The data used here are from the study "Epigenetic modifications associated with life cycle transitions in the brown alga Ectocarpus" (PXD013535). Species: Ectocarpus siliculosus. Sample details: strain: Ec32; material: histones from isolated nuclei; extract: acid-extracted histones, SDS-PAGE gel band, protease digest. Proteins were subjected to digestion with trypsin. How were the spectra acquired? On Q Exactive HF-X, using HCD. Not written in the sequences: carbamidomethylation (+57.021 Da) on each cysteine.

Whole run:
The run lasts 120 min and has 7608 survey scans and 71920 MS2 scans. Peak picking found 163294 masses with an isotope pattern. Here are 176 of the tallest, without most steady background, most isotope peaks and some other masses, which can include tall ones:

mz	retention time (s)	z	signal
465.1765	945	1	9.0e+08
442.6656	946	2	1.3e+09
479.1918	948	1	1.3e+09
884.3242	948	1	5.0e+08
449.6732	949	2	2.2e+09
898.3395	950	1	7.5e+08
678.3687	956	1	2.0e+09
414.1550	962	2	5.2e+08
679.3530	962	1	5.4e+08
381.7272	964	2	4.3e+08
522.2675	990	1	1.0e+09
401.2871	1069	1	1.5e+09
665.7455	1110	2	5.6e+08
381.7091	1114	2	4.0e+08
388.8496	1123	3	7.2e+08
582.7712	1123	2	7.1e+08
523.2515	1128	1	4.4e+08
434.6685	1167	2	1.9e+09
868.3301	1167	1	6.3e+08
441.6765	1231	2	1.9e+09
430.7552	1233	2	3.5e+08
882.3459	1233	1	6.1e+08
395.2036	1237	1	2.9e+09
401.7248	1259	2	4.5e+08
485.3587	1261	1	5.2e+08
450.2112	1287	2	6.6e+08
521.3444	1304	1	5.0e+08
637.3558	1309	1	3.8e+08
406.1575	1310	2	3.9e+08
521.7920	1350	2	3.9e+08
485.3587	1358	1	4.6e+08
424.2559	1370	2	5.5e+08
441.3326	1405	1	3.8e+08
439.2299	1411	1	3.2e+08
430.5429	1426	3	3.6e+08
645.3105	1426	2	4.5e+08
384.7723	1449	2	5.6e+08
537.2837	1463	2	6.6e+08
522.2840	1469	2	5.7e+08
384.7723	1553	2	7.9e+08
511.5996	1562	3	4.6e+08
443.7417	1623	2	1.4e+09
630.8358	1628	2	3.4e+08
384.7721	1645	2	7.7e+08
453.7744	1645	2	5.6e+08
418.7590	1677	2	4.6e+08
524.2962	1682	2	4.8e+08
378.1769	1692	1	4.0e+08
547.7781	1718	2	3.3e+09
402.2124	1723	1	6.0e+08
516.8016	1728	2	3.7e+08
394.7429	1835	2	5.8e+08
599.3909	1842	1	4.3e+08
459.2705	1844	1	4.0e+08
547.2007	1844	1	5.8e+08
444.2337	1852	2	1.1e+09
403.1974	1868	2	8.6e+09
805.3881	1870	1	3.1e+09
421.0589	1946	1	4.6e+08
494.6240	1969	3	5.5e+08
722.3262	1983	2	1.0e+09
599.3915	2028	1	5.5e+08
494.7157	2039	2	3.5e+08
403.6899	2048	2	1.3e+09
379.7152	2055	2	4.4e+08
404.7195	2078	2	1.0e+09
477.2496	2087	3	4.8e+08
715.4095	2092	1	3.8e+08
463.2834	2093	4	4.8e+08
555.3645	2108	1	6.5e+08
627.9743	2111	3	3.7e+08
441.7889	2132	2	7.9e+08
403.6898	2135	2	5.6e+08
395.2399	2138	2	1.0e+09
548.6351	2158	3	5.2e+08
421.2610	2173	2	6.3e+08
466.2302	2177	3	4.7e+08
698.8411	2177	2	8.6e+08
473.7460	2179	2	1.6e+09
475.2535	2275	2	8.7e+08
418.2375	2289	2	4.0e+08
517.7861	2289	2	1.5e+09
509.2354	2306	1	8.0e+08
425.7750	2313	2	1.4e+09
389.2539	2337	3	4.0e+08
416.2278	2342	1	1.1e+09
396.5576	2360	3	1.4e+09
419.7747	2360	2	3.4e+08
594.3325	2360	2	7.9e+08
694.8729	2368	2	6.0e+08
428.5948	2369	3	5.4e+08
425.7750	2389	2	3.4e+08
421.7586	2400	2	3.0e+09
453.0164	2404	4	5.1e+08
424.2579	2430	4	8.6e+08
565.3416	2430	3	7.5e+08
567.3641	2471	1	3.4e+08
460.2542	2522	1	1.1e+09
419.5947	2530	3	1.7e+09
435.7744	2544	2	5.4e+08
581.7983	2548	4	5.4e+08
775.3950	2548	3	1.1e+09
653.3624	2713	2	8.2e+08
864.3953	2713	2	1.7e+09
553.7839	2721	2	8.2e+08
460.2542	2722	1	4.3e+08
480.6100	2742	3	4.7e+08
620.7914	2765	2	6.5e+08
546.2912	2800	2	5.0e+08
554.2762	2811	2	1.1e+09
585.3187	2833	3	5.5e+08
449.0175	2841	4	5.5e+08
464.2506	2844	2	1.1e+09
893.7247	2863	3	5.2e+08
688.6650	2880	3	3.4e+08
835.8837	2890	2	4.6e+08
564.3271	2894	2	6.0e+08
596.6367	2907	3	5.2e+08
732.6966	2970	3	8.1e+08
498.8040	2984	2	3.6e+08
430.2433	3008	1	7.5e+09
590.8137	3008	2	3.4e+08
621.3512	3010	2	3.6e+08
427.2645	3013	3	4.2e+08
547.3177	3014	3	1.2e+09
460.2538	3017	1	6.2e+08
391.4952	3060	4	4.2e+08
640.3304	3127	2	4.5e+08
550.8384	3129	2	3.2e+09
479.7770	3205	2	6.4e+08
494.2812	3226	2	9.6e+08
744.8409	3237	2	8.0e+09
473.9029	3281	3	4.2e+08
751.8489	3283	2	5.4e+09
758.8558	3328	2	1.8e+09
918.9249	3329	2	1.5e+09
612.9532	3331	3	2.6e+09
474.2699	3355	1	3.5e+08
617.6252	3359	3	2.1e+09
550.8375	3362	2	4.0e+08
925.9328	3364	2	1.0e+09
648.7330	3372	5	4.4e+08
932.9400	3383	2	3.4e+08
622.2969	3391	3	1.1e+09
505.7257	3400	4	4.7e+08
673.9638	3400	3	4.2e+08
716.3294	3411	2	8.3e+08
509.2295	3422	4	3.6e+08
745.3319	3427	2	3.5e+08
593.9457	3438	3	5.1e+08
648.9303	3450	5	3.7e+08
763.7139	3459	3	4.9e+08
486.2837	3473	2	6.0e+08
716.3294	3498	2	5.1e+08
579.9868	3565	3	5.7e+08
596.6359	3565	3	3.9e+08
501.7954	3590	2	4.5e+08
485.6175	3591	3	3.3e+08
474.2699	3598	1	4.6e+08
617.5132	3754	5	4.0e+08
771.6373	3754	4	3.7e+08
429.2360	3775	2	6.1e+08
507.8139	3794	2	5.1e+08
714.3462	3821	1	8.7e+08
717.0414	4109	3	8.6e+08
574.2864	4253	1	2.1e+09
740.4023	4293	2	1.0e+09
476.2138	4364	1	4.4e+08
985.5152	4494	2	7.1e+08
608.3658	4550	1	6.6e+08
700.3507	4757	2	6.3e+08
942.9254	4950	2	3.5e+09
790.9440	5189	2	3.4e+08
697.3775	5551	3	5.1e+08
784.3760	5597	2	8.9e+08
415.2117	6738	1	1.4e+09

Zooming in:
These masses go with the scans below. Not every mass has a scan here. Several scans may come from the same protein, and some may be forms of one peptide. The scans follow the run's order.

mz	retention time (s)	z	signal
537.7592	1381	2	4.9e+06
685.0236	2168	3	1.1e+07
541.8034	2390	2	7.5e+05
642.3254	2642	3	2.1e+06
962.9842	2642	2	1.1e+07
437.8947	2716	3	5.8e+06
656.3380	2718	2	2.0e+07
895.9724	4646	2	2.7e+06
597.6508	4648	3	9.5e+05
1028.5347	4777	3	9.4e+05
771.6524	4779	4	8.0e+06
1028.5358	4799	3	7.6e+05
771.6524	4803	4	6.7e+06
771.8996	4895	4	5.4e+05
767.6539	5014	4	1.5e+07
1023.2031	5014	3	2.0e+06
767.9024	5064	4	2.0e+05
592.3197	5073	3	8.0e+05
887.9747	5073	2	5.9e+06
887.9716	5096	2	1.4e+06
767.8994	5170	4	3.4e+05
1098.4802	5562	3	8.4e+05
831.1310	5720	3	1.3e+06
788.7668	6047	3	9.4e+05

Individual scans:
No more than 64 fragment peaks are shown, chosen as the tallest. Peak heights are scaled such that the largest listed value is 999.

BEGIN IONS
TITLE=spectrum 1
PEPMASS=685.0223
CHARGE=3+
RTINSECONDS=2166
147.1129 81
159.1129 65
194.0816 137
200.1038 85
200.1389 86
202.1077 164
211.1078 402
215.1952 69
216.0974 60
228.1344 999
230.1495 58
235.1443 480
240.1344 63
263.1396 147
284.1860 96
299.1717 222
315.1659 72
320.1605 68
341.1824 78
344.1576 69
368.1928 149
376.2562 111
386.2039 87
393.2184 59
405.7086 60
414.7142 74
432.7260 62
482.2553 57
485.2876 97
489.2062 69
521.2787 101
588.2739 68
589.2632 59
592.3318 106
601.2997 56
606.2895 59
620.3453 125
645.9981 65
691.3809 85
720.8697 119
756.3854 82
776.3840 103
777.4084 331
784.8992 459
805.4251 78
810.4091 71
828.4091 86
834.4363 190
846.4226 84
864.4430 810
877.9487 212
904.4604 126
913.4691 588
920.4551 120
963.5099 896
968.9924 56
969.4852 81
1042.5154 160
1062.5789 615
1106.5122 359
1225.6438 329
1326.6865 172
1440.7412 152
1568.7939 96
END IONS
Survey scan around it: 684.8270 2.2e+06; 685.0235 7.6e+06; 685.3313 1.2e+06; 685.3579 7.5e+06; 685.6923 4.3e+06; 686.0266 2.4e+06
Best hit: VQASVGANTYVVSGQSETKK (0.99)
Protein: Nascent polypeptide-associated complex subunit beta (Esi_0063_0123, D7G5C4)
Interpreted peaks: b2 (228.1344); y9 (963.5099); y8 (864.4430); y10 (1062.5789); y18²⁺ (913.4691); y15²⁺ (784.8992); b2-NH3 (211.1078); y7 (777.4084); y11 (1225.6438); b3 (299.1717); y17²⁺ (877.9487); y16²⁺ (834.4363); y12 (1326.6865); y13 (1440.7412); b4-H2O (368.1928); y18-H2O²⁺ (904.4604); y13²⁺ (720.8697); y3 (376.2562); y5 (592.3318); y15-NH3²⁺ (776.3840); y15 (1568.7939); b4 (386.2039); a2 (200.1389); int. QA (200.1038); y14²⁺ (756.3854); y1 (147.1129); int. ASVG (315.1659); b9-H2O (810.4091); int. GANT (344.1576); y8²⁺ (432.7260); int. NT (216.0974); int. TK (230.1495); y9²⁺ (482.2553); y19-NH3²⁺ (968.9924)
Apparently also in the isolation window: VYGEDNAVQM[Oxidation]VK, 2+, precursor 684.83. Ions: b2 (263.1396); b3 (320.1605); y3 (393.2184); y4 (521.2787); y5 (620.3453); y6 (691.3809); y7 (805.4251); y8 (920.4551); y10 (1106.5122)

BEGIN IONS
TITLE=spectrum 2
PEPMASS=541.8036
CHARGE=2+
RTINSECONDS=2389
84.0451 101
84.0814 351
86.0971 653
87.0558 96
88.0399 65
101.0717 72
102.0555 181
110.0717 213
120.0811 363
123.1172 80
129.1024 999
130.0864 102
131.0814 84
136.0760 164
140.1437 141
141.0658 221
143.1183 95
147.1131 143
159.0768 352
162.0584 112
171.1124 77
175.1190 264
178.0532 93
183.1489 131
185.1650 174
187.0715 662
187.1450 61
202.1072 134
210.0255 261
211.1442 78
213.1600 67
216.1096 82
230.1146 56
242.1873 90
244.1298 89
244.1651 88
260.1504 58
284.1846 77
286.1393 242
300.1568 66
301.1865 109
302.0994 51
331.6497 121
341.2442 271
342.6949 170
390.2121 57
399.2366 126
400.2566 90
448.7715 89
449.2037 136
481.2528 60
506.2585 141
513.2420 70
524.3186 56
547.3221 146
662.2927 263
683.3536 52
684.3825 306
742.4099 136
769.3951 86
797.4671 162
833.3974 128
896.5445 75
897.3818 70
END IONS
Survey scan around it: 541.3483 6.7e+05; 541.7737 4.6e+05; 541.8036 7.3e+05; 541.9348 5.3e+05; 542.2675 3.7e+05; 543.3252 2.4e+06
Best hit: GEVIHFVGPK (0.99)
Protein: Nascent polypeptide-associated complex subunit beta (Esi_0063_0123, D7G5C4)
Interpreted peaks: y1-H2O (129.1024); b2 (187.0715); imm. L/I (86.0971); imm. F (120.0811); a2 (159.0768); imm. K-NH3 (84.0814); y6 (684.3825); b3 (286.1393); imm. H (110.0717); imm. E (102.0555); y6²⁺ (342.6949); y7 (797.4671); y5 (547.3221); y1 (147.1131); y7²⁺ (399.2366); y3 (301.1865); y1-NH3 (130.0864); imm. E-H2O (84.0451); y4 (400.2566); y8²⁺ (448.7715); y2 (244.1651); y8 (896.5445); b6 (683.3536)

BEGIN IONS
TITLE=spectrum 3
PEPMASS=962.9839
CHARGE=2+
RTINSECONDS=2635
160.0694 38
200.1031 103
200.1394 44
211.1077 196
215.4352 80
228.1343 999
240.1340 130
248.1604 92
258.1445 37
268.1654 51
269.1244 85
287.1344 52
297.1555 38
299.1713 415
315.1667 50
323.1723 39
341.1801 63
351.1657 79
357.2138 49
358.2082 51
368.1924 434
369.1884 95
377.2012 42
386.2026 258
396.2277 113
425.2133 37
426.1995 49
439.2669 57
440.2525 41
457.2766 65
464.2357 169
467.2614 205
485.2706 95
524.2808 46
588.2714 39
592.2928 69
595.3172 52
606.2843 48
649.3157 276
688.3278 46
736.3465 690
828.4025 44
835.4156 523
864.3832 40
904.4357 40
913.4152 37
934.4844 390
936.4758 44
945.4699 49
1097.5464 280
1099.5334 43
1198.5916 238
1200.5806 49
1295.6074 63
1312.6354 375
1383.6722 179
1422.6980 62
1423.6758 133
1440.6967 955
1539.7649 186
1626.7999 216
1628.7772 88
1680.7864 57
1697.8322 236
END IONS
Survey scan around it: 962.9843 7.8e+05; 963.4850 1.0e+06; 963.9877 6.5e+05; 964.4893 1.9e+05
Against scan 1, this peptide measures about 128.09 Da lighter. Recurring here: that scan's b2, b3 and b4. Shifted by that mass: that scan's y3 to 248.1604 (y2 here), y5 to 464.2357 (y4 here), y7 to 649.3157 (y6 here), y8 to 736.3465 (y7 here), y9 to 835.4156 (y8 here).
Best hit: VQASVGANTYVVSGQSETK (0.99)
Protein: Nascent polypeptide-associated complex subunit beta (Esi_0063_0123, D7G5C4)
Interpreted peaks: b2 (228.1343); y14 (1440.6967); y7 (736.3465); y8 (835.4156); b4-H2O (368.1924); b3 (299.1713); y9 (934.4844); y12 (1312.6354); y10 (1097.5464); y6 (649.3157); b4 (386.2026); y11 (1198.5916); y17 (1697.8322); y16 (1626.7999); b5-H2O (467.2614); b2-NH3 (211.1077); y15 (1539.7649); y13 (1383.6722); y4 (464.2357); y14-NH3 (1423.6758); int. ASV-H2O (240.1340); int. QA (200.1031); b5 (485.2706); y2 (248.1604); int. QAS-H2O (269.1244); y5 (592.2928); a5 (457.2766); y12-NH3 (1295.6074); int. QAS (287.1344); b7-H2O (595.3172); a4 (358.2082); int. ASVG (315.1667); b6-H2O (524.2808); a2 (200.1394); y3 (377.2012); y18-H2O²⁺ (904.4357); int. ASV (258.1445)

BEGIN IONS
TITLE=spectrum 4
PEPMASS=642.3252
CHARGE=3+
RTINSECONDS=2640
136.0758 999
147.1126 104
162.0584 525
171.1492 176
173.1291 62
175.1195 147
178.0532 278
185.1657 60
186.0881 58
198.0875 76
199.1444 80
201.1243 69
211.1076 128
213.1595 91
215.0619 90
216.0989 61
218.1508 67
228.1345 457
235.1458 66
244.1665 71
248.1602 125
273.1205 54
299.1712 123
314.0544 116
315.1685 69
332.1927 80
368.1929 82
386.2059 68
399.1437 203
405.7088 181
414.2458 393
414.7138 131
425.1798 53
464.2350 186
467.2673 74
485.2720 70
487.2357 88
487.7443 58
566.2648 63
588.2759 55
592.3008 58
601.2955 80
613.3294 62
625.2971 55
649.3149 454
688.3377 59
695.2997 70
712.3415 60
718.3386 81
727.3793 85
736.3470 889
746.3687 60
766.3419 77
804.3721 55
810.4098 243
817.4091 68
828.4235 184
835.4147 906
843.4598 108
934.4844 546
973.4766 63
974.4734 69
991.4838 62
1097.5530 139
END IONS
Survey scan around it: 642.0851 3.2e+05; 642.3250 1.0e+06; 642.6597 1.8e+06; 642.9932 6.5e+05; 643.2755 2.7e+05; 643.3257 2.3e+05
Same neutral mass as scan 3, in a different charge state and at about the same time. The peaks in common include scan 3's b5, y2, y4, y6, y7, y8, y9 and y10.
Best hit: VQASVGANTYVVSGQSETK (0.99)
Protein: Nascent polypeptide-associated complex subunit beta (Esi_0063_0123, D7G5C4)
Interpreted peaks: imm. Y (136.0758); y8 (835.4147); y7 (736.3470); y9 (934.4844); b2 (228.1345); y6 (649.3149); b9-H2O (810.4098); y4 (464.2350); b9 (828.4235); int. VV-CO (171.1492); y10 (1097.5530); b2-NH3 (211.1076); y2 (248.1602); b3 (299.1712); y1 (147.1126); b8 (727.3793); b4-H2O (368.1929); y7-H2O (718.3386); int. VV (199.1444); int. NT-H2O (198.0875); b5 (485.2720); int. ASVG (315.1685); b10-H2O iso1 (974.4734); y8-H2O (817.4091); b4 (386.2059); b10-H2O (973.4766); b10 (991.4838); b7 (613.3294); int. NT (216.0989); y14-NH3²⁺ (712.3415); int. AN (186.0881); int. SGQ (273.1205)

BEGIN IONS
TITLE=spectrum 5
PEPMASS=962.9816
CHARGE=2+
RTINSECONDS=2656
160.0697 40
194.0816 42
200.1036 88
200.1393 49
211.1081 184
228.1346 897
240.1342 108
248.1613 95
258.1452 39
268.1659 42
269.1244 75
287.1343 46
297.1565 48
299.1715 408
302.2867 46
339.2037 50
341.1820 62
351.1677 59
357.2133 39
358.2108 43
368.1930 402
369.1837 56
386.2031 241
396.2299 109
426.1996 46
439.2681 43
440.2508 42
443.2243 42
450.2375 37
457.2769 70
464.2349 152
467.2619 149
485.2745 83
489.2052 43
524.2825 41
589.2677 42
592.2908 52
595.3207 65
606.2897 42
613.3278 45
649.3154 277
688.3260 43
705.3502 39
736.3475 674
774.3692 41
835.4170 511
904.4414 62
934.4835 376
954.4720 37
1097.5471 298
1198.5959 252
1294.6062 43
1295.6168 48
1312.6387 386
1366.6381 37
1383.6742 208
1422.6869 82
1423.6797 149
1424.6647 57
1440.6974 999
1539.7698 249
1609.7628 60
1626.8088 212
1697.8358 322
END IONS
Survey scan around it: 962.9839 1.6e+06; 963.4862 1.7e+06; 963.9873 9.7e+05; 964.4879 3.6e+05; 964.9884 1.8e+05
The same precursor as scan 3 and at about the same time. The peaks in common include scan 3's y10, y11, y12, y13, y14, y15, y16 and y17.
Best hit: VQASVGANTYVVSGQSETK (0.99)
Protein: Nascent polypeptide-associated complex subunit beta (Esi_0063_0123, D7G5C4)
Interpreted peaks: y14 (1440.6974); b2 (228.1346); y7 (736.3475); y8 (835.4170); b3 (299.1715); b4-H2O (368.1930); y12 (1312.6387); y9 (934.4835); y17 (1697.8358); y10 (1097.5471); y6 (649.3154); y11 (1198.5959); y15 (1539.7698); b4 (386.2031); y16 (1626.8088); y13 (1383.6742); b2-NH3 (211.1081); y4 (464.2349); b5-H2O (467.2619); y14-NH3 (1423.6797); int. ASV-H2O (240.1342); y2 (248.1613); int. QA (200.1036); b5 (485.2745); y14-H2O (1422.6869); int. QAS-H2O (269.1244); a5 (457.2769); b7-H2O (595.3207); y18-H2O²⁺ (904.4414); y16-NH3 (1609.7628); y5 (592.2908); a2 (200.1393); y12-NH3 (1295.6168); int. QAS (287.1343); b7 (613.3278); a4 (358.2108); b6-H2O (524.2825); int. ASV (258.1452); precursor-NH3²⁺ (954.4720); y13-NH3 (1366.6381)

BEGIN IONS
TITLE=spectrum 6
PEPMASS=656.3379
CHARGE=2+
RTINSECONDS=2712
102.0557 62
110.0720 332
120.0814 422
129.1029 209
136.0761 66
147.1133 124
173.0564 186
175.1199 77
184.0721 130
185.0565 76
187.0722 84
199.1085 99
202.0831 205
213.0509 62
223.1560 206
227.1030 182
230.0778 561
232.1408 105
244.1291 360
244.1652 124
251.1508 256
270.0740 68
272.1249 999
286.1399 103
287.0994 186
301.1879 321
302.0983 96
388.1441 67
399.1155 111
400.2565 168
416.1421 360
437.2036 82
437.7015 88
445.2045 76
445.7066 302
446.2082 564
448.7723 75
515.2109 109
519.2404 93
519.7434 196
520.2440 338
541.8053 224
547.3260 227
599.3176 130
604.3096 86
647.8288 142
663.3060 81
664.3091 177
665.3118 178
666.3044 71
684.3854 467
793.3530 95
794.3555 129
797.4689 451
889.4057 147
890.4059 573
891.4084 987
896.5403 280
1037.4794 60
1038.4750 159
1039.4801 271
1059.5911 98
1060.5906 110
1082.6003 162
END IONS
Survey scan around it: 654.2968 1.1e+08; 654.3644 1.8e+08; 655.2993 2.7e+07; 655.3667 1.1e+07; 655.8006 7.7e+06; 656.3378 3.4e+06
Compared with scan 2, this peptide measures about 229.07 Da heavier. Recurring here: scan 2's y2, y3, y4, y5, y6, y7, y8 and y8²⁺. Shifted by that mass: that scan's b2 to 416.1421 (b4 here), b3 to 515.2109 (b5 here).
Best hit: NDGEVIHFVGPK (0.99)
Protein: Nascent polypeptide-associated complex subunit beta (Esi_0063_0123, D7G5C4)
Interpreted peaks: b2 (230.0778); y6 (684.3854); y7 (797.4689); imm. F (120.0814); b4 (416.1421); imm. H (110.0720); y3 (301.1879); y8 (896.5403); y5 (547.3260); y10²⁺ (541.8053); y1-H2O (129.1029); a2 (202.0831); b3 (287.0994); y4 (400.2565); y10 (1082.6003); precursor-NH3²⁺ (647.8288); y11²⁺ (599.3176); y1 (147.1133); y2 (244.1652); b4-NH3 (399.1155); b5 (515.2109); int. GEV (286.1399); int. DGE (302.0983); y8²⁺ (448.7723); b3-NH3 (270.0740); a4 (388.1441); imm. E (102.0557); b2-NH3 (213.0509)

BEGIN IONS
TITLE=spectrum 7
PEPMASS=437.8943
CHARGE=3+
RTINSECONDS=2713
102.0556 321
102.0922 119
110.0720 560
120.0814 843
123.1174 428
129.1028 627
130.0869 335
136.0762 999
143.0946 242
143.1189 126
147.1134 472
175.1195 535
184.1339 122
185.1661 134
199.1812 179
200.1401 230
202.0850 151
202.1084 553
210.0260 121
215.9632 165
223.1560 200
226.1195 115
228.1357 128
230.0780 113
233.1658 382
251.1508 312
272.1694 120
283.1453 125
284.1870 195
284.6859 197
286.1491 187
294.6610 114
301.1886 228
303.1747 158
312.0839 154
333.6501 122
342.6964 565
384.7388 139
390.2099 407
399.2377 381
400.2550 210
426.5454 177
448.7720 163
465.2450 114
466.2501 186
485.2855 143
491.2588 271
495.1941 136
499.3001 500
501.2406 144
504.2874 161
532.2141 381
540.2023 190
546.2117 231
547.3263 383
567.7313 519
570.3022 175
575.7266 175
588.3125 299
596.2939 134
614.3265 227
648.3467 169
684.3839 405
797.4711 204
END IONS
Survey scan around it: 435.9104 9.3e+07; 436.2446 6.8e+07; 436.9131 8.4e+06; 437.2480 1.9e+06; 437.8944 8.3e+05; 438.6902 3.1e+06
Same neutral mass as scan 6, in a different charge state and at about the same time. Recurring here: scan 6's b2, y1, y3, y4, y5, y6, y7 and y8²⁺.
Best hit: NDGEVIHFVGPK (0.99)
Protein: Nascent polypeptide-associated complex subunit beta (Esi_0063_0123, D7G5C4)
Interpreted peaks: imm. F (120.0814); y1-H2O (129.1028); y6²⁺ (342.6964); imm. H (110.0720); y1 (147.1134); y6 (684.3839); y5 (547.3263); y7²⁺ (399.2377); y1-NH3 (130.0869); imm. E (102.0556); y3 (301.1886); y4 (400.2550); y7 (797.4711); y8²⁺ (448.7720); y9-H2O²⁺ (504.2874); a2 (202.0850); b2 (230.0780)

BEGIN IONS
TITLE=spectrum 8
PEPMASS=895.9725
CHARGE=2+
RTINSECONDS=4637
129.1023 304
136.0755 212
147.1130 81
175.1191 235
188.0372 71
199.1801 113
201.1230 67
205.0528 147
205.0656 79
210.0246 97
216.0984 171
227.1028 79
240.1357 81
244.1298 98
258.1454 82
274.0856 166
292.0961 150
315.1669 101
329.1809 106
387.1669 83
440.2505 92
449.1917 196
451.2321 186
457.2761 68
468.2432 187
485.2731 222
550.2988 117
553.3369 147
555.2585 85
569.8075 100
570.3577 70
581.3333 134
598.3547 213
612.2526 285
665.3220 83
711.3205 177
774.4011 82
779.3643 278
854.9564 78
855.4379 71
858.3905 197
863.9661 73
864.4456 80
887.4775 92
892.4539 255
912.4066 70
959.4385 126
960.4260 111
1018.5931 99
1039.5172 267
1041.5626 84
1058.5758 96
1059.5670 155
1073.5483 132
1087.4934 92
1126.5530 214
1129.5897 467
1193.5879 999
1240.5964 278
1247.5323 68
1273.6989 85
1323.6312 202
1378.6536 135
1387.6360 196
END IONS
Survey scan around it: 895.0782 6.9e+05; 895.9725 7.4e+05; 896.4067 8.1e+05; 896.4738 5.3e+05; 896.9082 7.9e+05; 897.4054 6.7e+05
Best hit: IGVTNIPAIEEVNM[Oxidation]FK (0.90)
Protein: Nascent polypeptide-associated complex subunit beta (Esi_0063_0123, D7G5C4)
Interpreted peaks: y10 (1193.5879); y10-CH4SO (1129.5897); y1-H2O (129.1023); b5 (485.2731); b6 (598.3547); b5-NH3 (468.2432); b6-NH3 (581.3333); y4 (555.2585); y1 (147.1130); precursor-CH4SO²⁺ (863.9661); y7 (912.4066); a6 (570.3577); a5 (457.2761)
Apparently also in the isolation window: GM[Oxidation]SIM[Oxidation]NSFINDVFER, 2+, precursor 896.41. Ions: y1 (175.1191); b2 (205.0656); b3 (292.0961); y3 (451.2321); y4 (550.2988); y5 (665.3220); y6 (779.3643); y7 (892.4539); y8 (1039.5172); y9 (1126.5530); y10 (1240.5964); y11 (1387.6360)

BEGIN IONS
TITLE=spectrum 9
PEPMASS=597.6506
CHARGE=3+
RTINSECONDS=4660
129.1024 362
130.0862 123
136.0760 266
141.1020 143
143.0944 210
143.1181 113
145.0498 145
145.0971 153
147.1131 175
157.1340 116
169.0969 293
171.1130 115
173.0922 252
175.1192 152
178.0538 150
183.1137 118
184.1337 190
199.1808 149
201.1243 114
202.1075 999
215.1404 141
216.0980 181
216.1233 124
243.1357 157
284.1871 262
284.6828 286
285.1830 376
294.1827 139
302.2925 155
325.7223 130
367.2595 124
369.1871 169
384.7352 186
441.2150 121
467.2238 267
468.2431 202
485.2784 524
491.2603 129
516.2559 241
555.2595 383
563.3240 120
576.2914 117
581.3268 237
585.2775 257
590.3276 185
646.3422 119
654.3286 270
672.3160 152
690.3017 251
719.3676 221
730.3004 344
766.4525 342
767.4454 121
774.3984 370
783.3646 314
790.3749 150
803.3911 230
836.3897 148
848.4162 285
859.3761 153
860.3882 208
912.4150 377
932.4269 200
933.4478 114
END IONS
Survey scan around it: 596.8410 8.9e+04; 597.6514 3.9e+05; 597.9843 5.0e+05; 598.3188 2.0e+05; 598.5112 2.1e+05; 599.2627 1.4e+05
Same neutral mass as scan 8, at another charge and at about the same time. Shared peaks include scan 8's b5, y1, y4 and y7.
Best hit: IGVTNIPAIEEVNM[Oxidation]FK (0.99)
Protein: Nascent polypeptide-associated complex subunit beta (Esi_0063_0123, D7G5C4)
Interpreted peaks: b5 (485.2784); y4 (555.2595); y7 (912.4150); y1-H2O (129.1024); b8 (766.4525); y6 (783.3646); y7-CH4SO (848.4162); y5 (654.3286); b6-NH3 (581.3268); b5-NH3 (468.2431); y5-CH4SO (590.3276); y1 (147.1131); y2 (294.1827); y4-CH4SO (491.2603); y1-NH3 (130.0862); y3 (441.2150); b2 (171.1130); a2 (143.1181)

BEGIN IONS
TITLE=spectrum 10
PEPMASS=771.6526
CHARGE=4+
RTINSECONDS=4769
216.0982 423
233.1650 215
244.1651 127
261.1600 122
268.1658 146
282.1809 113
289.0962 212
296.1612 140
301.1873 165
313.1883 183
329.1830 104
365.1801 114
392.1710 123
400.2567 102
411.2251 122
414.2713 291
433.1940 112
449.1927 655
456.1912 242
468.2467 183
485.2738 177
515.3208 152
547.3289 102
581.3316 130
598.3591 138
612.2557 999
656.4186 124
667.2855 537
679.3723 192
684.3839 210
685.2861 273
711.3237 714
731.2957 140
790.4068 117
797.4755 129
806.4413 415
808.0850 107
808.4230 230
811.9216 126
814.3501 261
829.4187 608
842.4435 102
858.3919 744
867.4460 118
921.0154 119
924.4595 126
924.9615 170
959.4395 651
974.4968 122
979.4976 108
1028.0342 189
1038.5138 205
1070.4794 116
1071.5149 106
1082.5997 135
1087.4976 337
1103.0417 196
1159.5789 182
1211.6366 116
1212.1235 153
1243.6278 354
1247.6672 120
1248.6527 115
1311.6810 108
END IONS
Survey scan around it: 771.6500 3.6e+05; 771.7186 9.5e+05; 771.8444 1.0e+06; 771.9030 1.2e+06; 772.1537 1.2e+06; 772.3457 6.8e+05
Compared with scan 6, the neutral mass is about 1771.92 Da heavier. Shared peaks include that scan's y2, y3, y4, y5, y6, y7 and y10.
Best hit: IGVTNIPAIEEVNM[Oxidation]FKNDGEVIHFVGPK (0.99)
Protein: Nascent polypeptide-associated complex subunit beta (Esi_0063_0123, D7G5C4)
Interpreted peaks: y22³⁺ (829.4187); y22²⁺ (1243.6278); y6 (684.3839); y18²⁺ (1038.5138); y19²⁺ (1103.0417); b5-NH3 (468.2467); y20²⁺ (1159.5789); b5 (485.2738); y16²⁺ iso1 (924.9615); y3 (301.1873); b6 (598.3591); y10 (1082.5997); b6-NH3 (581.3316); y7 (797.4755); y2 (244.1651); y16²⁺ (924.4595); int. PAIE (411.2251); y15²⁺ (867.4460); int. IPA (282.1809); y12 (1311.6810); int. TNI (329.1830); y5 (547.3289); y4 (400.2567)

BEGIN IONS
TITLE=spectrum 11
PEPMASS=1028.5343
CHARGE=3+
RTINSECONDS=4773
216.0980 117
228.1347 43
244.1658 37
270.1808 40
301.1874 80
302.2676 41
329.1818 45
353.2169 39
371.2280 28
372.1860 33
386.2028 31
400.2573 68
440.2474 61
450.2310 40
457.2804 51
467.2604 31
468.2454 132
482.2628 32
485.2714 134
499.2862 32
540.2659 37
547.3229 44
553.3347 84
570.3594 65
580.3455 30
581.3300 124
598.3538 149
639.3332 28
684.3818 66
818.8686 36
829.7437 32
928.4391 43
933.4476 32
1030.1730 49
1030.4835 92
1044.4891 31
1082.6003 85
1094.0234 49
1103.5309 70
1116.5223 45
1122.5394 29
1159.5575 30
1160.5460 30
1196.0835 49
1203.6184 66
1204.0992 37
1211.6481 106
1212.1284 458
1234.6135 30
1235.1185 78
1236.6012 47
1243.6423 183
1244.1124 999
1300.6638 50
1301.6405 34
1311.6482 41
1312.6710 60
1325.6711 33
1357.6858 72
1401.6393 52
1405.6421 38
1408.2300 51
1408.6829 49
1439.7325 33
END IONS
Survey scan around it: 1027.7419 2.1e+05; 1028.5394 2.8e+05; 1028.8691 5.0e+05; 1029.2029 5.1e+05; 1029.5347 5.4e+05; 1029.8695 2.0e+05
The same neutral mass as scan 10, at another charge and at about the same time. The peaks in common include scan 10's b5, b6, y2, y3, y4, y5, y6 and y10.
Best hit: IGVTNIPAIEEVNM[Oxidation]FKNDGEVIHFVGPK (0.90)
Protein: Nascent polypeptide-associated complex subunit beta (Esi_0063_0123, D7G5C4)
Interpreted peaks: b6 (598.3538); b5 (485.2714); b5-NH3 (468.2454); b6-NH3 (581.3300); y10 (1082.6003); y3 (301.1874); y22-NH3²⁺ (1235.1185); y4 (400.2573); y6 (684.3818); a6 (570.3594); y19-H2O²⁺ (1094.0234); int. TNI (329.1818); y5 (547.3229); y12 (1311.6482); b3 (270.1808); b4-H2O (353.2169); int. PAIEE (540.2659); y2 (244.1658); int. GVTN (372.1860); b5-H2O (467.2604); b6-H2O (580.3455); y22-H2O²⁺ (1234.6135); b4 (371.2280); int. PAIEEV (639.3332)

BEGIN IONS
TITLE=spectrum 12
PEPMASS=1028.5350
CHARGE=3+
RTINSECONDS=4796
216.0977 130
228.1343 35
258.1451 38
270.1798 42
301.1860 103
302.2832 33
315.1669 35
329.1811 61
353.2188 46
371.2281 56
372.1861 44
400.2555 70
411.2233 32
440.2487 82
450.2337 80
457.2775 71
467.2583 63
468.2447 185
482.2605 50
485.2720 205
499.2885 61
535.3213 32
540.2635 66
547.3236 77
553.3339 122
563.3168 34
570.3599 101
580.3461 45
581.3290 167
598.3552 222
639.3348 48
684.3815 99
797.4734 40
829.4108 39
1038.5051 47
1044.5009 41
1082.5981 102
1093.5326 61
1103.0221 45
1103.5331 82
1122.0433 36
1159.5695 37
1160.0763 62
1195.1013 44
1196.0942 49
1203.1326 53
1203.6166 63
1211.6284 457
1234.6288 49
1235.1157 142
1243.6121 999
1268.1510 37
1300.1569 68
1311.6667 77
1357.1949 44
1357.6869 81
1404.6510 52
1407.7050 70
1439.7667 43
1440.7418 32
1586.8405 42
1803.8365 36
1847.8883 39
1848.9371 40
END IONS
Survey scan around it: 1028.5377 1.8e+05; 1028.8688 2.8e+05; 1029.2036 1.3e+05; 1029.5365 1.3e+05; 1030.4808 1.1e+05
Same neutral mass as scan 10, at another charge and at about the same time. Shared peaks include that scan's y6, y7, y10, y12, y18²⁺, y19²⁺, y20²⁺ and y22²⁺.
Best hit: IGVTNIPAIEEVNM[Oxidation]FKNDGEVIHFVGPK (0.99)
Protein: Nascent polypeptide-associated complex subunit beta (Esi_0063_0123, D7G5C4)
Interpreted peaks: y22²⁺ (1243.6121); y22-CH4SO²⁺ (1211.6284); b6 (598.3552); b5 (485.2720); b5-NH3 (468.2447); b6-NH3 (581.3290); y22-NH3²⁺ (1235.1157); int. TN (216.0977); y3 (301.1860); y10 (1082.5981); a6 (570.3599); y6 (684.3815); y19²⁺ iso1 (1103.5331); y24²⁺ iso1 (1357.6869); y5 (547.3236); y12 (1311.6667); a5 (457.2775); y4 (400.2555); y25²⁺ (1407.7050); y23²⁺ (1300.1569); int. PAIEE (540.2635); b5-H2O (467.2583); y20²⁺ iso1 (1160.0763); int. TNI (329.1811); b4 (371.2281); y22-H2O²⁺ (1234.6288); int. PAIEEV (639.3348); y18²⁺ (1038.5051); b4-H2O (353.2188); y19²⁺ (1103.0221); b6-H2O (580.3461); y24²⁺ (1357.1949); int. GVTN (372.1861); y21²⁺ (1195.1013); y13 (1439.7667); b3 (270.1798); y14 (1586.8405); y7 (797.4734); y16 (1847.8883); int. GVT (258.1451); y20²⁺ (1159.5695); int. NI (228.1343); int. VTN (315.1669); int. PAIE (411.2233)

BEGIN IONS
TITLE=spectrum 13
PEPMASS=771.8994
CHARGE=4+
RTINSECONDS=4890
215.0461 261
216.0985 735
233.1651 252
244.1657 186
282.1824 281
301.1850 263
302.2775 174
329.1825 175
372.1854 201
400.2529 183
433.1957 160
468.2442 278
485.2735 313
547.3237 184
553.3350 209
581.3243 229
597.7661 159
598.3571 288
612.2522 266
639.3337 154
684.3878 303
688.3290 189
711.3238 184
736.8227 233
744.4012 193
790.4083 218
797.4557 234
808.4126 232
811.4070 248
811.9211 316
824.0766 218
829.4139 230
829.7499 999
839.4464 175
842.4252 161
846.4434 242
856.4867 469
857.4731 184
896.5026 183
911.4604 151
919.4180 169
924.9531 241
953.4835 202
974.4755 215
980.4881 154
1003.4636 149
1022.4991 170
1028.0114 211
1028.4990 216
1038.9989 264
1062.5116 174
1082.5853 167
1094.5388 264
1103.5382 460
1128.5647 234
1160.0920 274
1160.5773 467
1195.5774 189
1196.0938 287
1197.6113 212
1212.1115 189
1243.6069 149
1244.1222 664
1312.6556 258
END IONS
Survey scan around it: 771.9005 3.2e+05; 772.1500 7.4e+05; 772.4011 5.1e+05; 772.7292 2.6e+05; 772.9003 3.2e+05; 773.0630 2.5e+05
Compared with scan 12, the neutral mass is about 0.99 Da heavier. Shared peaks include scan 12's b5, b6, y3, y4, y5, y6, y7 and y10. Shifted by that mass, divided by the ion's charge: scan 12's y12 to 1312.6556, y18²⁺ to 1038.9989, y19²⁺ to 1103.5382, y21²⁺ to 1195.5774, y22²⁺ to 1244.1222.
Best hit: IGVTNIPAIEEVNM[Oxidation]FKN[Deamidated]DGEVIHFVGPK (0.90) / IGVTNIPAIEEVN[Deamidated]M[Oxidation]FKNDGEVIHFVGPK (0.05)
The peaks do not settle the modification site.
Protein: Nascent polypeptide-associated complex subunit beta (Esi_0063_0123, D7G5C4)
Interpreted peaks for the first candidate: y22³⁺ (829.7499); int. TN (216.0985); y22²⁺ (1244.1222); y19²⁺ (1103.5382); b5 (485.2735); y6 (684.3878); b6 (598.3571); int. IPA (282.1824); b5-NH3 (468.2442); y20²⁺ (1160.0920); y19-H2O²⁺ (1094.5388); y18²⁺ (1038.9989); y3 (301.1850); y12 (1312.6556); y16²⁺ (924.9531); y7 (797.4557); b6-NH3 (581.3243); y17²⁺ (974.4755); y11 (1197.6113); int. GVTN (372.1854); y21²⁺ (1195.5774); y22-CH4SO²⁺ (1212.1115); y2 (244.1657); y5 (547.3237); y4 (400.2529); int. TNI (329.1825); y10 (1082.5853); int. PAIEEV (639.3337)

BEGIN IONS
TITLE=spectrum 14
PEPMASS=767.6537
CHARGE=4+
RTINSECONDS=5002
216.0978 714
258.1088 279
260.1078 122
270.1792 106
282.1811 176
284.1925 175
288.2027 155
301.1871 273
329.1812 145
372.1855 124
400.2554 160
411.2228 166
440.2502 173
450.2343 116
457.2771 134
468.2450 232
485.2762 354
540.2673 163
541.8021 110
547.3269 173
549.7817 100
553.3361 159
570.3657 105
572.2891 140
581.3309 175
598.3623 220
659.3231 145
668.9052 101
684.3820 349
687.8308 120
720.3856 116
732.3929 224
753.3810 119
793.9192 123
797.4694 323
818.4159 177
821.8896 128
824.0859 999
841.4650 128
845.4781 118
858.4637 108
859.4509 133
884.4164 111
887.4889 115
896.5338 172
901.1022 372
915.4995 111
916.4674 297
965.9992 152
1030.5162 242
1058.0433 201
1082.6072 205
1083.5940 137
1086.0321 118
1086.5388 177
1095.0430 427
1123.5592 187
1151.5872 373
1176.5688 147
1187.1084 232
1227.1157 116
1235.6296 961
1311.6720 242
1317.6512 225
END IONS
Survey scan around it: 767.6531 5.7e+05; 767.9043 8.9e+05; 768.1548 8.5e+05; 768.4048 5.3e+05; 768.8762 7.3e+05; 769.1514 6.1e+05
Relative to scan 11, this peptide measures about 16.00 Da lighter. Shared peaks include that scan's b5, b6, y3, y4, y5, y6, y10 and y12.
Best hit: IGVTNIPAIEEVNMFKNDGEVIHFVGPK (0.99)
Protein: Nascent polypeptide-associated complex subunit beta (Esi_0063_0123, D7G5C4)
Interpreted peaks: y22³⁺ (824.0859); y22²⁺ (1235.6296); int. TN (216.0978); y19²⁺ (1095.0430); y20²⁺ (1151.5872); b5 (485.2762); y6 (684.3820); y7 (797.4694); y16²⁺ (916.4674); y3 (301.1871); y12 (1311.6720); y18²⁺ (1030.5162); b5-NH3 (468.2450); y21²⁺ (1187.1084); b6 (598.3623); y10 (1082.6072); b20²⁺ (1086.5388); int. IPA (282.1811); b6-NH3 (581.3309); y8-NH3²⁺ (440.2502); y5 (547.3269); y8 (896.5338); int. PAIE (411.2228); int. PAIEE (540.2673); y4 (400.2554); y17²⁺ (965.9992); int. TNI (329.1812); a5 (457.2771); y15²⁺ (859.4509); y14²⁺ (793.9192); y19-H2O²⁺ (1086.0321); y22-NH3²⁺ (1227.1157); y13²⁺ (720.3856); y10²⁺ (541.8021); b3 (270.1792); a6 (570.3657)

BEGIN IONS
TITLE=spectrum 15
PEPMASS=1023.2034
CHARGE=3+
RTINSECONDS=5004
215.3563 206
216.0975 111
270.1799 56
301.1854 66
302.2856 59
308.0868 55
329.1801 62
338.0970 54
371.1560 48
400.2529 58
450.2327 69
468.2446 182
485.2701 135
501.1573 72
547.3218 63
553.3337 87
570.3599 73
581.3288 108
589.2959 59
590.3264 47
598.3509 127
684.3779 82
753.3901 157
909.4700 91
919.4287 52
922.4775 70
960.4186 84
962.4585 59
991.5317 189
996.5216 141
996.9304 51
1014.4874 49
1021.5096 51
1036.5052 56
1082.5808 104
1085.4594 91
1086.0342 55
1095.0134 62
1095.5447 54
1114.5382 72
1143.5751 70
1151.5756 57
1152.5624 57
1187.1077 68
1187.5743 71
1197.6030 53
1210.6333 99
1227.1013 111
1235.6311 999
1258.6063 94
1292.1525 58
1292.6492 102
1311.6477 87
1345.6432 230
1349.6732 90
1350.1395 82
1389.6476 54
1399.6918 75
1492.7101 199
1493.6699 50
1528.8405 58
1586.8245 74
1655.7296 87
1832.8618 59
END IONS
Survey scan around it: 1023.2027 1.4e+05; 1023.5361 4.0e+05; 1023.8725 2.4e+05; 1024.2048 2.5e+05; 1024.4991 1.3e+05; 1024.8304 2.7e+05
Same neutral mass as scan 14, at another charge and at about the same time. Shared peaks include scan 14's y3, y4, y5, y6, y12, y20²⁺, y21²⁺ and y22²⁺.
Best hit: IGVTNIPAIEEVNMFKNDGEVIHFVGPK (0.90)
Protein: Nascent polypeptide-associated complex subunit beta (Esi_0063_0123, D7G5C4)
Interpreted peaks: y22²⁺ (1235.6311); b10-NH3 (991.5317); b5-NH3 (468.2446); b5 (485.2701); b6 (598.3509); y22-NH3²⁺ (1227.1013); int. TN (216.0975); b6-NH3 (581.3288); y10 (1082.5808); y23²⁺ iso1 (1292.6492); y12 (1311.6477); y6 (684.3779); y25²⁺ (1399.6918); y14 (1586.8245); a6 (570.3599); y21²⁺ (1187.1077); y3 (301.1854); y5 (547.3218); int. TNI (329.1801); y4 (400.2529); y23²⁺ (1292.1525); y20²⁺ (1151.5756); b3 (270.1799); y19-H2O²⁺ (1086.0342); y11 (1197.6030); y18-H2O²⁺ (1021.5096)

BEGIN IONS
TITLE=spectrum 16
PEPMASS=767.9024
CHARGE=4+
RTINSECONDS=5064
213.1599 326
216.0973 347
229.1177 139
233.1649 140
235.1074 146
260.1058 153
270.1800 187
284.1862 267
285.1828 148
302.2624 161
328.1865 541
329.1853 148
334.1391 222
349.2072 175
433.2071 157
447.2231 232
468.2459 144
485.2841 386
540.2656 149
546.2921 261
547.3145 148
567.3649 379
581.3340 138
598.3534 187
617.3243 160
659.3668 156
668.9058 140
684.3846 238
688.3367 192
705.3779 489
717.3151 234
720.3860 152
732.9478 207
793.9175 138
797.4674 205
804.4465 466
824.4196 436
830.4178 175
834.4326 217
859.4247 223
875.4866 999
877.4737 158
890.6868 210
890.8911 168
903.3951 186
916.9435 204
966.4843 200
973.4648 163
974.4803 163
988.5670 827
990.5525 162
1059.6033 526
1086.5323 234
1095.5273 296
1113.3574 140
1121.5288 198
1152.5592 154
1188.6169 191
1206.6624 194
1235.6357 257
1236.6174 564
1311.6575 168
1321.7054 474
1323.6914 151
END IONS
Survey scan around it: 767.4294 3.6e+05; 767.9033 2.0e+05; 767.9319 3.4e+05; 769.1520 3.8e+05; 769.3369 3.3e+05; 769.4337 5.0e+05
Compared with scan 15, the neutral mass is about 0.99 Da heavier. Recurring here: scan 15's b3, b6, y5, y6 and y12.
Best hit: IGVTNIPAIEEVN[Deamidated]MFKNDGEVIHFVGPK (0.85)
Protein: Nascent polypeptide-associated complex subunit beta (Esi_0063_0123, D7G5C4)
Interpreted peaks: y22³⁺ (824.4196); y19²⁺ (1095.5273); y6 (684.3846); y19-H2O²⁺ (1086.5323); y15²⁺ (859.4247); y7 (797.4674); y16²⁺ (916.9435); y17²⁺ (966.4843); b3 (270.1800); b6 (598.3534); y12 (1311.6575); b10-H2O (990.5525); y13²⁺ (720.3860); int. PAIEE (540.2656); y5 (547.3145); b5-NH3 (468.2459); y14²⁺ (793.9175); b6-NH3 (581.3340)

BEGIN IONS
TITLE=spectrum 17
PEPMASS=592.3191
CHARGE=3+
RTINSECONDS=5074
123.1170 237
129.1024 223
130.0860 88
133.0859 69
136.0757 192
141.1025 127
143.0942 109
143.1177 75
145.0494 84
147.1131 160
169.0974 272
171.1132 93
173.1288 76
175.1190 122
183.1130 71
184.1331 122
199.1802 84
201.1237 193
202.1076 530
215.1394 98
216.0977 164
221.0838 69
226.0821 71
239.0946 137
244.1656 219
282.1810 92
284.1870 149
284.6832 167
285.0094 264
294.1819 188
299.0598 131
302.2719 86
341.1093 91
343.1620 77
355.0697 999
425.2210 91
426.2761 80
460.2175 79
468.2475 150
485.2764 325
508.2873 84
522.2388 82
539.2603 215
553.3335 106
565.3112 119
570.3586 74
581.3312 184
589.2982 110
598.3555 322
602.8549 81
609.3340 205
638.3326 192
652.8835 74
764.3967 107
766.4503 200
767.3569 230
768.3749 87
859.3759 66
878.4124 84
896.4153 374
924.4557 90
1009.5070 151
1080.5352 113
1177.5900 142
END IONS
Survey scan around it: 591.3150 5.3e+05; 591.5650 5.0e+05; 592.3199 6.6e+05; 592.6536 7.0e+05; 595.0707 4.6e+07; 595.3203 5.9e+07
Compared with scan 9, the neutral mass is about 15.99 Da lighter. Shared peaks include that scan's b2, b5, b8, y1 and y2. Moved by the same mass: that scan's y3 to 425.2210, y4 to 539.2603, y5 to 638.3326, y7 to 896.4153.
Best hit: IGVTNIPAIEEVNMFK (0.99)
Protein: Nascent polypeptide-associated complex subunit beta (Esi_0063_0123, D7G5C4)
Interpreted peaks: y7 (896.4153); b5 (485.2764); b6 (598.3555); y1-H2O (129.1024); y4 (539.2603); b8 (766.4503); y5 (638.3326); y2 (294.1819); b6-NH3 (581.3312); y1 (147.1131); y8 (1009.5070); b5-NH3 (468.2475); y10 (1177.5900); y9 (1080.5352); y10²⁺ (589.2982); b2 (171.1132); int. IPA (282.1810); y3 (425.2210); y1-NH3 (130.0860); y7-H2O (878.4124); y4-NH3 (522.2388); int. EVN (343.1620); a2 (143.1177); a6 (570.3586)

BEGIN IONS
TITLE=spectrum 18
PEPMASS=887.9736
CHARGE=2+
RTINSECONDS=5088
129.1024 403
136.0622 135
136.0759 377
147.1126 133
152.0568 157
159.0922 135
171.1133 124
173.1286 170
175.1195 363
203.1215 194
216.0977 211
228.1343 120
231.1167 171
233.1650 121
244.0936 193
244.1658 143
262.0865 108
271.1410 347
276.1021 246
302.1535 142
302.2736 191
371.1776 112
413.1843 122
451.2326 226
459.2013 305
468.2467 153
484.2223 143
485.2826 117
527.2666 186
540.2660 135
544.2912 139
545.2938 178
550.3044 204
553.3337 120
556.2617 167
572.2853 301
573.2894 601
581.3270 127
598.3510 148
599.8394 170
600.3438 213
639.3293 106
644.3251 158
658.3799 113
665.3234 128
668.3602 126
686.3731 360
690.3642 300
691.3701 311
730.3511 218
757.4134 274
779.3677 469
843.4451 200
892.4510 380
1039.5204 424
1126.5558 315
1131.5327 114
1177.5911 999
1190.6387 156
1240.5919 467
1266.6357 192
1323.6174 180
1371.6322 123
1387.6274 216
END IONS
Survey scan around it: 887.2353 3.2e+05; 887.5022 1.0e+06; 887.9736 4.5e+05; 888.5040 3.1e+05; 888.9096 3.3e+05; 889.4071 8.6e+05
The same neutral mass as scan 17, at another charge and at about the same time. Shared peaks include scan 17's b2, b6, y1 and y10.
Best hit: IGVTNIPAIEEVNMFK (0.60)
Protein: Nascent polypeptide-associated complex subunit beta (Esi_0063_0123, D7G5C4), if the peptide is right
Interpreted peaks: y10 (1177.5911); y1-H2O (129.1024); b5-NH3 (468.2467); b6 (598.3510); y1 (147.1126); b6-NH3 (581.3270); b2 (171.1133)

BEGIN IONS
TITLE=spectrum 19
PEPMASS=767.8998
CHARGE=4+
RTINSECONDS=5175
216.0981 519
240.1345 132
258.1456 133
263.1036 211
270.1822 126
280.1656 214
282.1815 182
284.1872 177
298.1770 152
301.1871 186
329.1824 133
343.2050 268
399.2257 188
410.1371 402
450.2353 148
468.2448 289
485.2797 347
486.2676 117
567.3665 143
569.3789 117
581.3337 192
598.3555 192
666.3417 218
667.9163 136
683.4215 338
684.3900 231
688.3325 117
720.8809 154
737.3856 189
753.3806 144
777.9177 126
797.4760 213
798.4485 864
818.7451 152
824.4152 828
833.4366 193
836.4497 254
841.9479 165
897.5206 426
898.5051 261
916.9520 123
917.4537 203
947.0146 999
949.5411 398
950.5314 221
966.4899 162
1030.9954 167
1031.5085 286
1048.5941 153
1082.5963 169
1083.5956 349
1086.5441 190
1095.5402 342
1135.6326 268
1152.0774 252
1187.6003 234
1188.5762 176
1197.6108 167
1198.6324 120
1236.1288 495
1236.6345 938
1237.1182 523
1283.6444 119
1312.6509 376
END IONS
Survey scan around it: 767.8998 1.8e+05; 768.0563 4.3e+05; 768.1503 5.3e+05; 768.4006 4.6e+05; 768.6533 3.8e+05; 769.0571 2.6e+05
Best hit: IGVTNIPAIEEVNMFKN[Deamidated]DGEVIHFVGPK (0.25)
Protein: Nascent polypeptide-associated complex subunit beta (Esi_0063_0123, D7G5C4), if the peptide is right
Interpreted peaks: y22²⁺ iso1 (1236.6345); y22³⁺ (824.4152); y22²⁺ (1236.1288); y12 (1312.6509); b5 (485.2797); y19²⁺ (1095.5402); b5-NH3 (468.2448); y20²⁺ (1152.0774); y21²⁺ (1187.6003); y6 (684.3900); y7 (797.4760); y16²⁺ iso1 (917.4537); b6 (598.3555); b6-NH3 (581.3337); y19-H2O²⁺ (1086.5441); int. GEVI (399.2257); y3 (301.1871); int. IPA (282.1815); y10 (1082.5963); y11 (1197.6108); y18²⁺ (1030.9954); y17²⁺ (966.4899); y13²⁺ (720.8809); int. GVT (258.1456); int. TNI (329.1824); int. GVT-H2O (240.1345); b3 (270.1822); y16²⁺ (916.9520); y23-H2O²⁺ (1283.6444)

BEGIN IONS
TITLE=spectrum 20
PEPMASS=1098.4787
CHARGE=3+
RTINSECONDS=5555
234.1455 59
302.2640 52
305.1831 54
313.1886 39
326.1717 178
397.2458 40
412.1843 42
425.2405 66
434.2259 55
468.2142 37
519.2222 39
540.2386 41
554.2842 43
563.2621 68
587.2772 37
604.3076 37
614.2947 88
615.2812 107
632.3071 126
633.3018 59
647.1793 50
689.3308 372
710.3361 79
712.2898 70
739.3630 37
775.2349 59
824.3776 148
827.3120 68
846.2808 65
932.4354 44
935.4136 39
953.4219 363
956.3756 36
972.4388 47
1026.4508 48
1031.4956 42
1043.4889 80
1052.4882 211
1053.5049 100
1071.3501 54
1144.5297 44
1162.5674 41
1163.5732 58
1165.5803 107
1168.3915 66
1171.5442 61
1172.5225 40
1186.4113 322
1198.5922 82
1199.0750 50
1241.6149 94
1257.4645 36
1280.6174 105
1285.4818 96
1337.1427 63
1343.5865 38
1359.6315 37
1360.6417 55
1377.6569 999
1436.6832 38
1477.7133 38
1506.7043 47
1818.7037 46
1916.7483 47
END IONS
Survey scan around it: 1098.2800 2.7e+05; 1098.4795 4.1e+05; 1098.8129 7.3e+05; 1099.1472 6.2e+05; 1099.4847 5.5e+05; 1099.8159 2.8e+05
Best hit: EIAGNFPGGEAGAGDDEDDVPDLVENFEEASK (0.99)
Protein: Nascent polypeptide-associated complex subunit beta (Esi_0063_0123, D7G5C4)
Interpreted peaks: y12 (1377.6569); y12²⁺ (689.3308); y8 (953.4219); y9 (1052.4882); int. PDL (326.1717); y7 (824.3776); b6 (632.3071); y10 (1165.5803); b6-NH3 (615.2812); y11 (1280.6174); b6-H2O (614.2947); b11 (1043.4889); y6 (710.3361); y5 (563.2621); int. VPDL (425.2405); b13 (1171.5442); y2 (234.1455); y12-NH3 (1360.6417); y4 (434.2259); y3 (305.1831); b11-NH3 (1026.4508); b10 (972.4388); b20 (1916.7483); int. PDLVE (554.2842); int. PGGEA (412.1843); y8-H2O (935.4136); b15 (1343.5865); a6 (604.3076); y12-H2O (1359.6315); b5-NH3 (468.2142)

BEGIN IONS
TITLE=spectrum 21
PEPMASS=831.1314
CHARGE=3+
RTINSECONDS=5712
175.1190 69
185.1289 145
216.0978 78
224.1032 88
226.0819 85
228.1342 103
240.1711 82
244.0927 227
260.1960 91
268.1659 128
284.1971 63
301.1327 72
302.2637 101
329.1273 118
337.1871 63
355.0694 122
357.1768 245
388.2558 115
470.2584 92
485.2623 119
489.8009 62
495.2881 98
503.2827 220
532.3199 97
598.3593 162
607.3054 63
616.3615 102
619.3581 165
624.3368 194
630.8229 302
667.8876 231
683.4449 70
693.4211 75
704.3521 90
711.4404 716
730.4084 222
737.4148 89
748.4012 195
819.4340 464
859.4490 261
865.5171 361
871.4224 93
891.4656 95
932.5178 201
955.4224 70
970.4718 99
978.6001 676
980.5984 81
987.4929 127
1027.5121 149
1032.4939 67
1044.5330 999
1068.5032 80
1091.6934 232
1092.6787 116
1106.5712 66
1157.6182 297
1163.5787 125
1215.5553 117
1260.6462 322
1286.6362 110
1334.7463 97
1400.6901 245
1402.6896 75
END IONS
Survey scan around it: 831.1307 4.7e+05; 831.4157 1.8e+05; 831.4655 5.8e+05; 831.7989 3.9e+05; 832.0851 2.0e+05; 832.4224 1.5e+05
Best hit: KLQDLLPGIINELGQENLDQLK (0.99)
Protein: Nascent polypeptide-associated complex subunit beta (Esi_0063_0123, D7G5C4)
Interpreted peaks: y9 (1044.5330); b6 (711.4404); b9 (978.6001); b8 (865.5171); y10 (1157.6182); y7 (859.4490); y12 (1400.6901); int. LQD (357.1768); b10 (1091.6934); b12²⁺ (667.8876); int. QD (244.0927); y6 (730.4084); y4 (503.2827); y13-H2O²⁺ (748.4012); int. PGIINE (624.3368); b5 (598.3593); y9-NH3 (1027.5121); int. LPG (268.1659); y8 (987.4929); b4 (485.2623); y3 (388.2558); y11 (1286.6362); int. IN (228.1342); y5 (616.3615); y8-NH3 (970.4718); b12 (1334.7463); int. LQDL (470.2584); y2 (260.1960); int. QD-CO (216.0978); b6-H2O (693.4211); a6 (683.4449); int. GII (284.1971); b9²⁺ (489.8009)

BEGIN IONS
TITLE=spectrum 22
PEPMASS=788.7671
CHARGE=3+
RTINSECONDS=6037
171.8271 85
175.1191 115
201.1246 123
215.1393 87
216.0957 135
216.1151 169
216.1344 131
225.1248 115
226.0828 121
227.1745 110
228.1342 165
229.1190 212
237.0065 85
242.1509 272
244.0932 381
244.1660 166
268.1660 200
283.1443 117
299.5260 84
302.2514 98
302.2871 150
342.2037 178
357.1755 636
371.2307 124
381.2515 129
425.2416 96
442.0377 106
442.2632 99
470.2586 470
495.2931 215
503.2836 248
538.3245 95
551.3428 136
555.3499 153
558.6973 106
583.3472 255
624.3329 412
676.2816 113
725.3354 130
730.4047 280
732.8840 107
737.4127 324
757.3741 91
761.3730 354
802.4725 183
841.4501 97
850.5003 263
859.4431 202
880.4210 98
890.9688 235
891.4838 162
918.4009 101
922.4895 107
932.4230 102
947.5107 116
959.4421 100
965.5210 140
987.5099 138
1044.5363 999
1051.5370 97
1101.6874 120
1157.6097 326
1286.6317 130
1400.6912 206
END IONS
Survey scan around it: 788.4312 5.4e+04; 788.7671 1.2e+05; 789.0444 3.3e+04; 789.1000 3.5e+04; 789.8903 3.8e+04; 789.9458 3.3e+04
Best hit: LQDLLPGIINELGQENLDQLK at M+1 (0.99)
Protein: Nascent polypeptide-associated complex subunit beta (Esi_0063_0123, D7G5C4)
Interpreted peaks: y9 (1044.5363); b3 (357.1755); b4 (470.2586); int. PGIINE (624.3329); int. QD (244.0932); y10 (1157.6097); b7 (737.4127); y6 (730.4047); b2 (242.1509); b8 (850.5003); b5 (583.3472); y4 (503.2836); y16²⁺ (890.9688); int. PGIIN (495.2931); int. DL (229.1190); y12 (1400.6912); y7 (859.4431); int. LPG (268.1660); int. DLL (342.2037); int. IN (228.1342); a5 (555.3499); y8 (987.5099); int. QD-CO (216.0957); y3-NH3 (371.2307); y17²⁺ (947.5107); b2-NH3 (225.1248); int. LL (227.1745); a4 (442.2632); y7-H2O (841.4501)

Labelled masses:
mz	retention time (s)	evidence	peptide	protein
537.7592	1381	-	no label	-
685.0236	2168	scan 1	VQASVGANTYVVSGQSETKK	Nascent polypeptide-associated complex subunit beta (D7G5C4)
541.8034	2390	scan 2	GEVIHFVGPK	Nascent polypeptide-associated complex subunit beta (D7G5C4)
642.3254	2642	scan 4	VQASVGANTYVVSGQSETK	Nascent polypeptide-associated complex subunit beta (D7G5C4)
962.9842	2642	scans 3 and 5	VQASVGANTYVVSGQSETK	Nascent polypeptide-associated complex subunit beta (D7G5C4)
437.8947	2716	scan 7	NDGEVIHFVGPK	Nascent polypeptide-associated complex subunit beta (D7G5C4)
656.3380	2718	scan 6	NDGEVIHFVGPK	Nascent polypeptide-associated complex subunit beta (D7G5C4)
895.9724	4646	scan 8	IGVTNIPAIEEVNM[Oxidation]FK	Nascent polypeptide-associated complex subunit beta (D7G5C4)
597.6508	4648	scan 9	IGVTNIPAIEEVNM[Oxidation]FK	Nascent polypeptide-associated complex subunit beta (D7G5C4)
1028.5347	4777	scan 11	IGVTNIPAIEEVNM[Oxidation]FKNDGEVIHFVGPK	Nascent polypeptide-associated complex subunit beta (D7G5C4)
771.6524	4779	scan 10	IGVTNIPAIEEVNM[Oxidation]FKNDGEVIHFVGPK	Nascent polypeptide-associated complex subunit beta (D7G5C4)
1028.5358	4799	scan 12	IGVTNIPAIEEVNM[Oxidation]FKNDGEVIHFVGPK	Nascent polypeptide-associated complex subunit beta (D7G5C4)
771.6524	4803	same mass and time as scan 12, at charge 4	IGVTNIPAIEEVNM[Oxidation]FKNDGEVIHFVGPK	Nascent polypeptide-associated complex subunit beta (D7G5C4)
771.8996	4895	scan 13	IGVTNIPAIEEVNM[Oxidation]FKN[Deamidated]DGEVIHFVGPK (site uncertain)	Nascent polypeptide-associated complex subunit beta (D7G5C4)
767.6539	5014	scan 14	IGVTNIPAIEEVNMFKNDGEVIHFVGPK	Nascent polypeptide-associated complex subunit beta (D7G5C4)
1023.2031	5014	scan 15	IGVTNIPAIEEVNMFKNDGEVIHFVGPK	Nascent polypeptide-associated complex subunit beta (D7G5C4)
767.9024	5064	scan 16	IGVTNIPAIEEVN[Deamidated]MFKNDGEVIHFVGPK	Nascent polypeptide-associated complex subunit beta (D7G5C4)
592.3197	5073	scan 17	IGVTNIPAIEEVNMFK	Nascent polypeptide-associated complex subunit beta (D7G5C4)
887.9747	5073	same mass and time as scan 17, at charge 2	IGVTNIPAIEEVNMFK	Nascent polypeptide-associated complex subunit beta (D7G5C4)
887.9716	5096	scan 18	IGVTNIPAIEEVNMFK (uncertain)	Nascent polypeptide-associated complex subunit beta (D7G5C4), if the peptide is right
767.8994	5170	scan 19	IGVTNIPAIEEVNMFKN[Deamidated]DGEVIHFVGPK (only a guess)	Nascent polypeptide-associated complex subunit beta (D7G5C4), if the peptide is right
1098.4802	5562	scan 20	EIAGNFPGGEAGAGDDEDDVPDLVENFEEASK	Nascent polypeptide-associated complex subunit beta (D7G5C4)
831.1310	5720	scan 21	KLQDLLPGIINELGQENLDQLK	Nascent polypeptide-associated complex subunit beta (D7G5C4)
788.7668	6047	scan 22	LQDLLPGIINELGQENLDQLK at M+1	Nascent polypeptide-associated complex subunit beta (D7G5C4)

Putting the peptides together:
- Scans 1, 2, 3, 4, 5, 6, 7, 8, 9, 10, 11, 12, 13, 14, 15, 16, 17, 20, 21 and 22: 9 peptides of Nascent polypeptide-associated complex subunit beta (Esi_0063_0123, D7G5C4). These scans cover residues 48-148 of its 148 residues. Scans 18 and 19 may belong here too.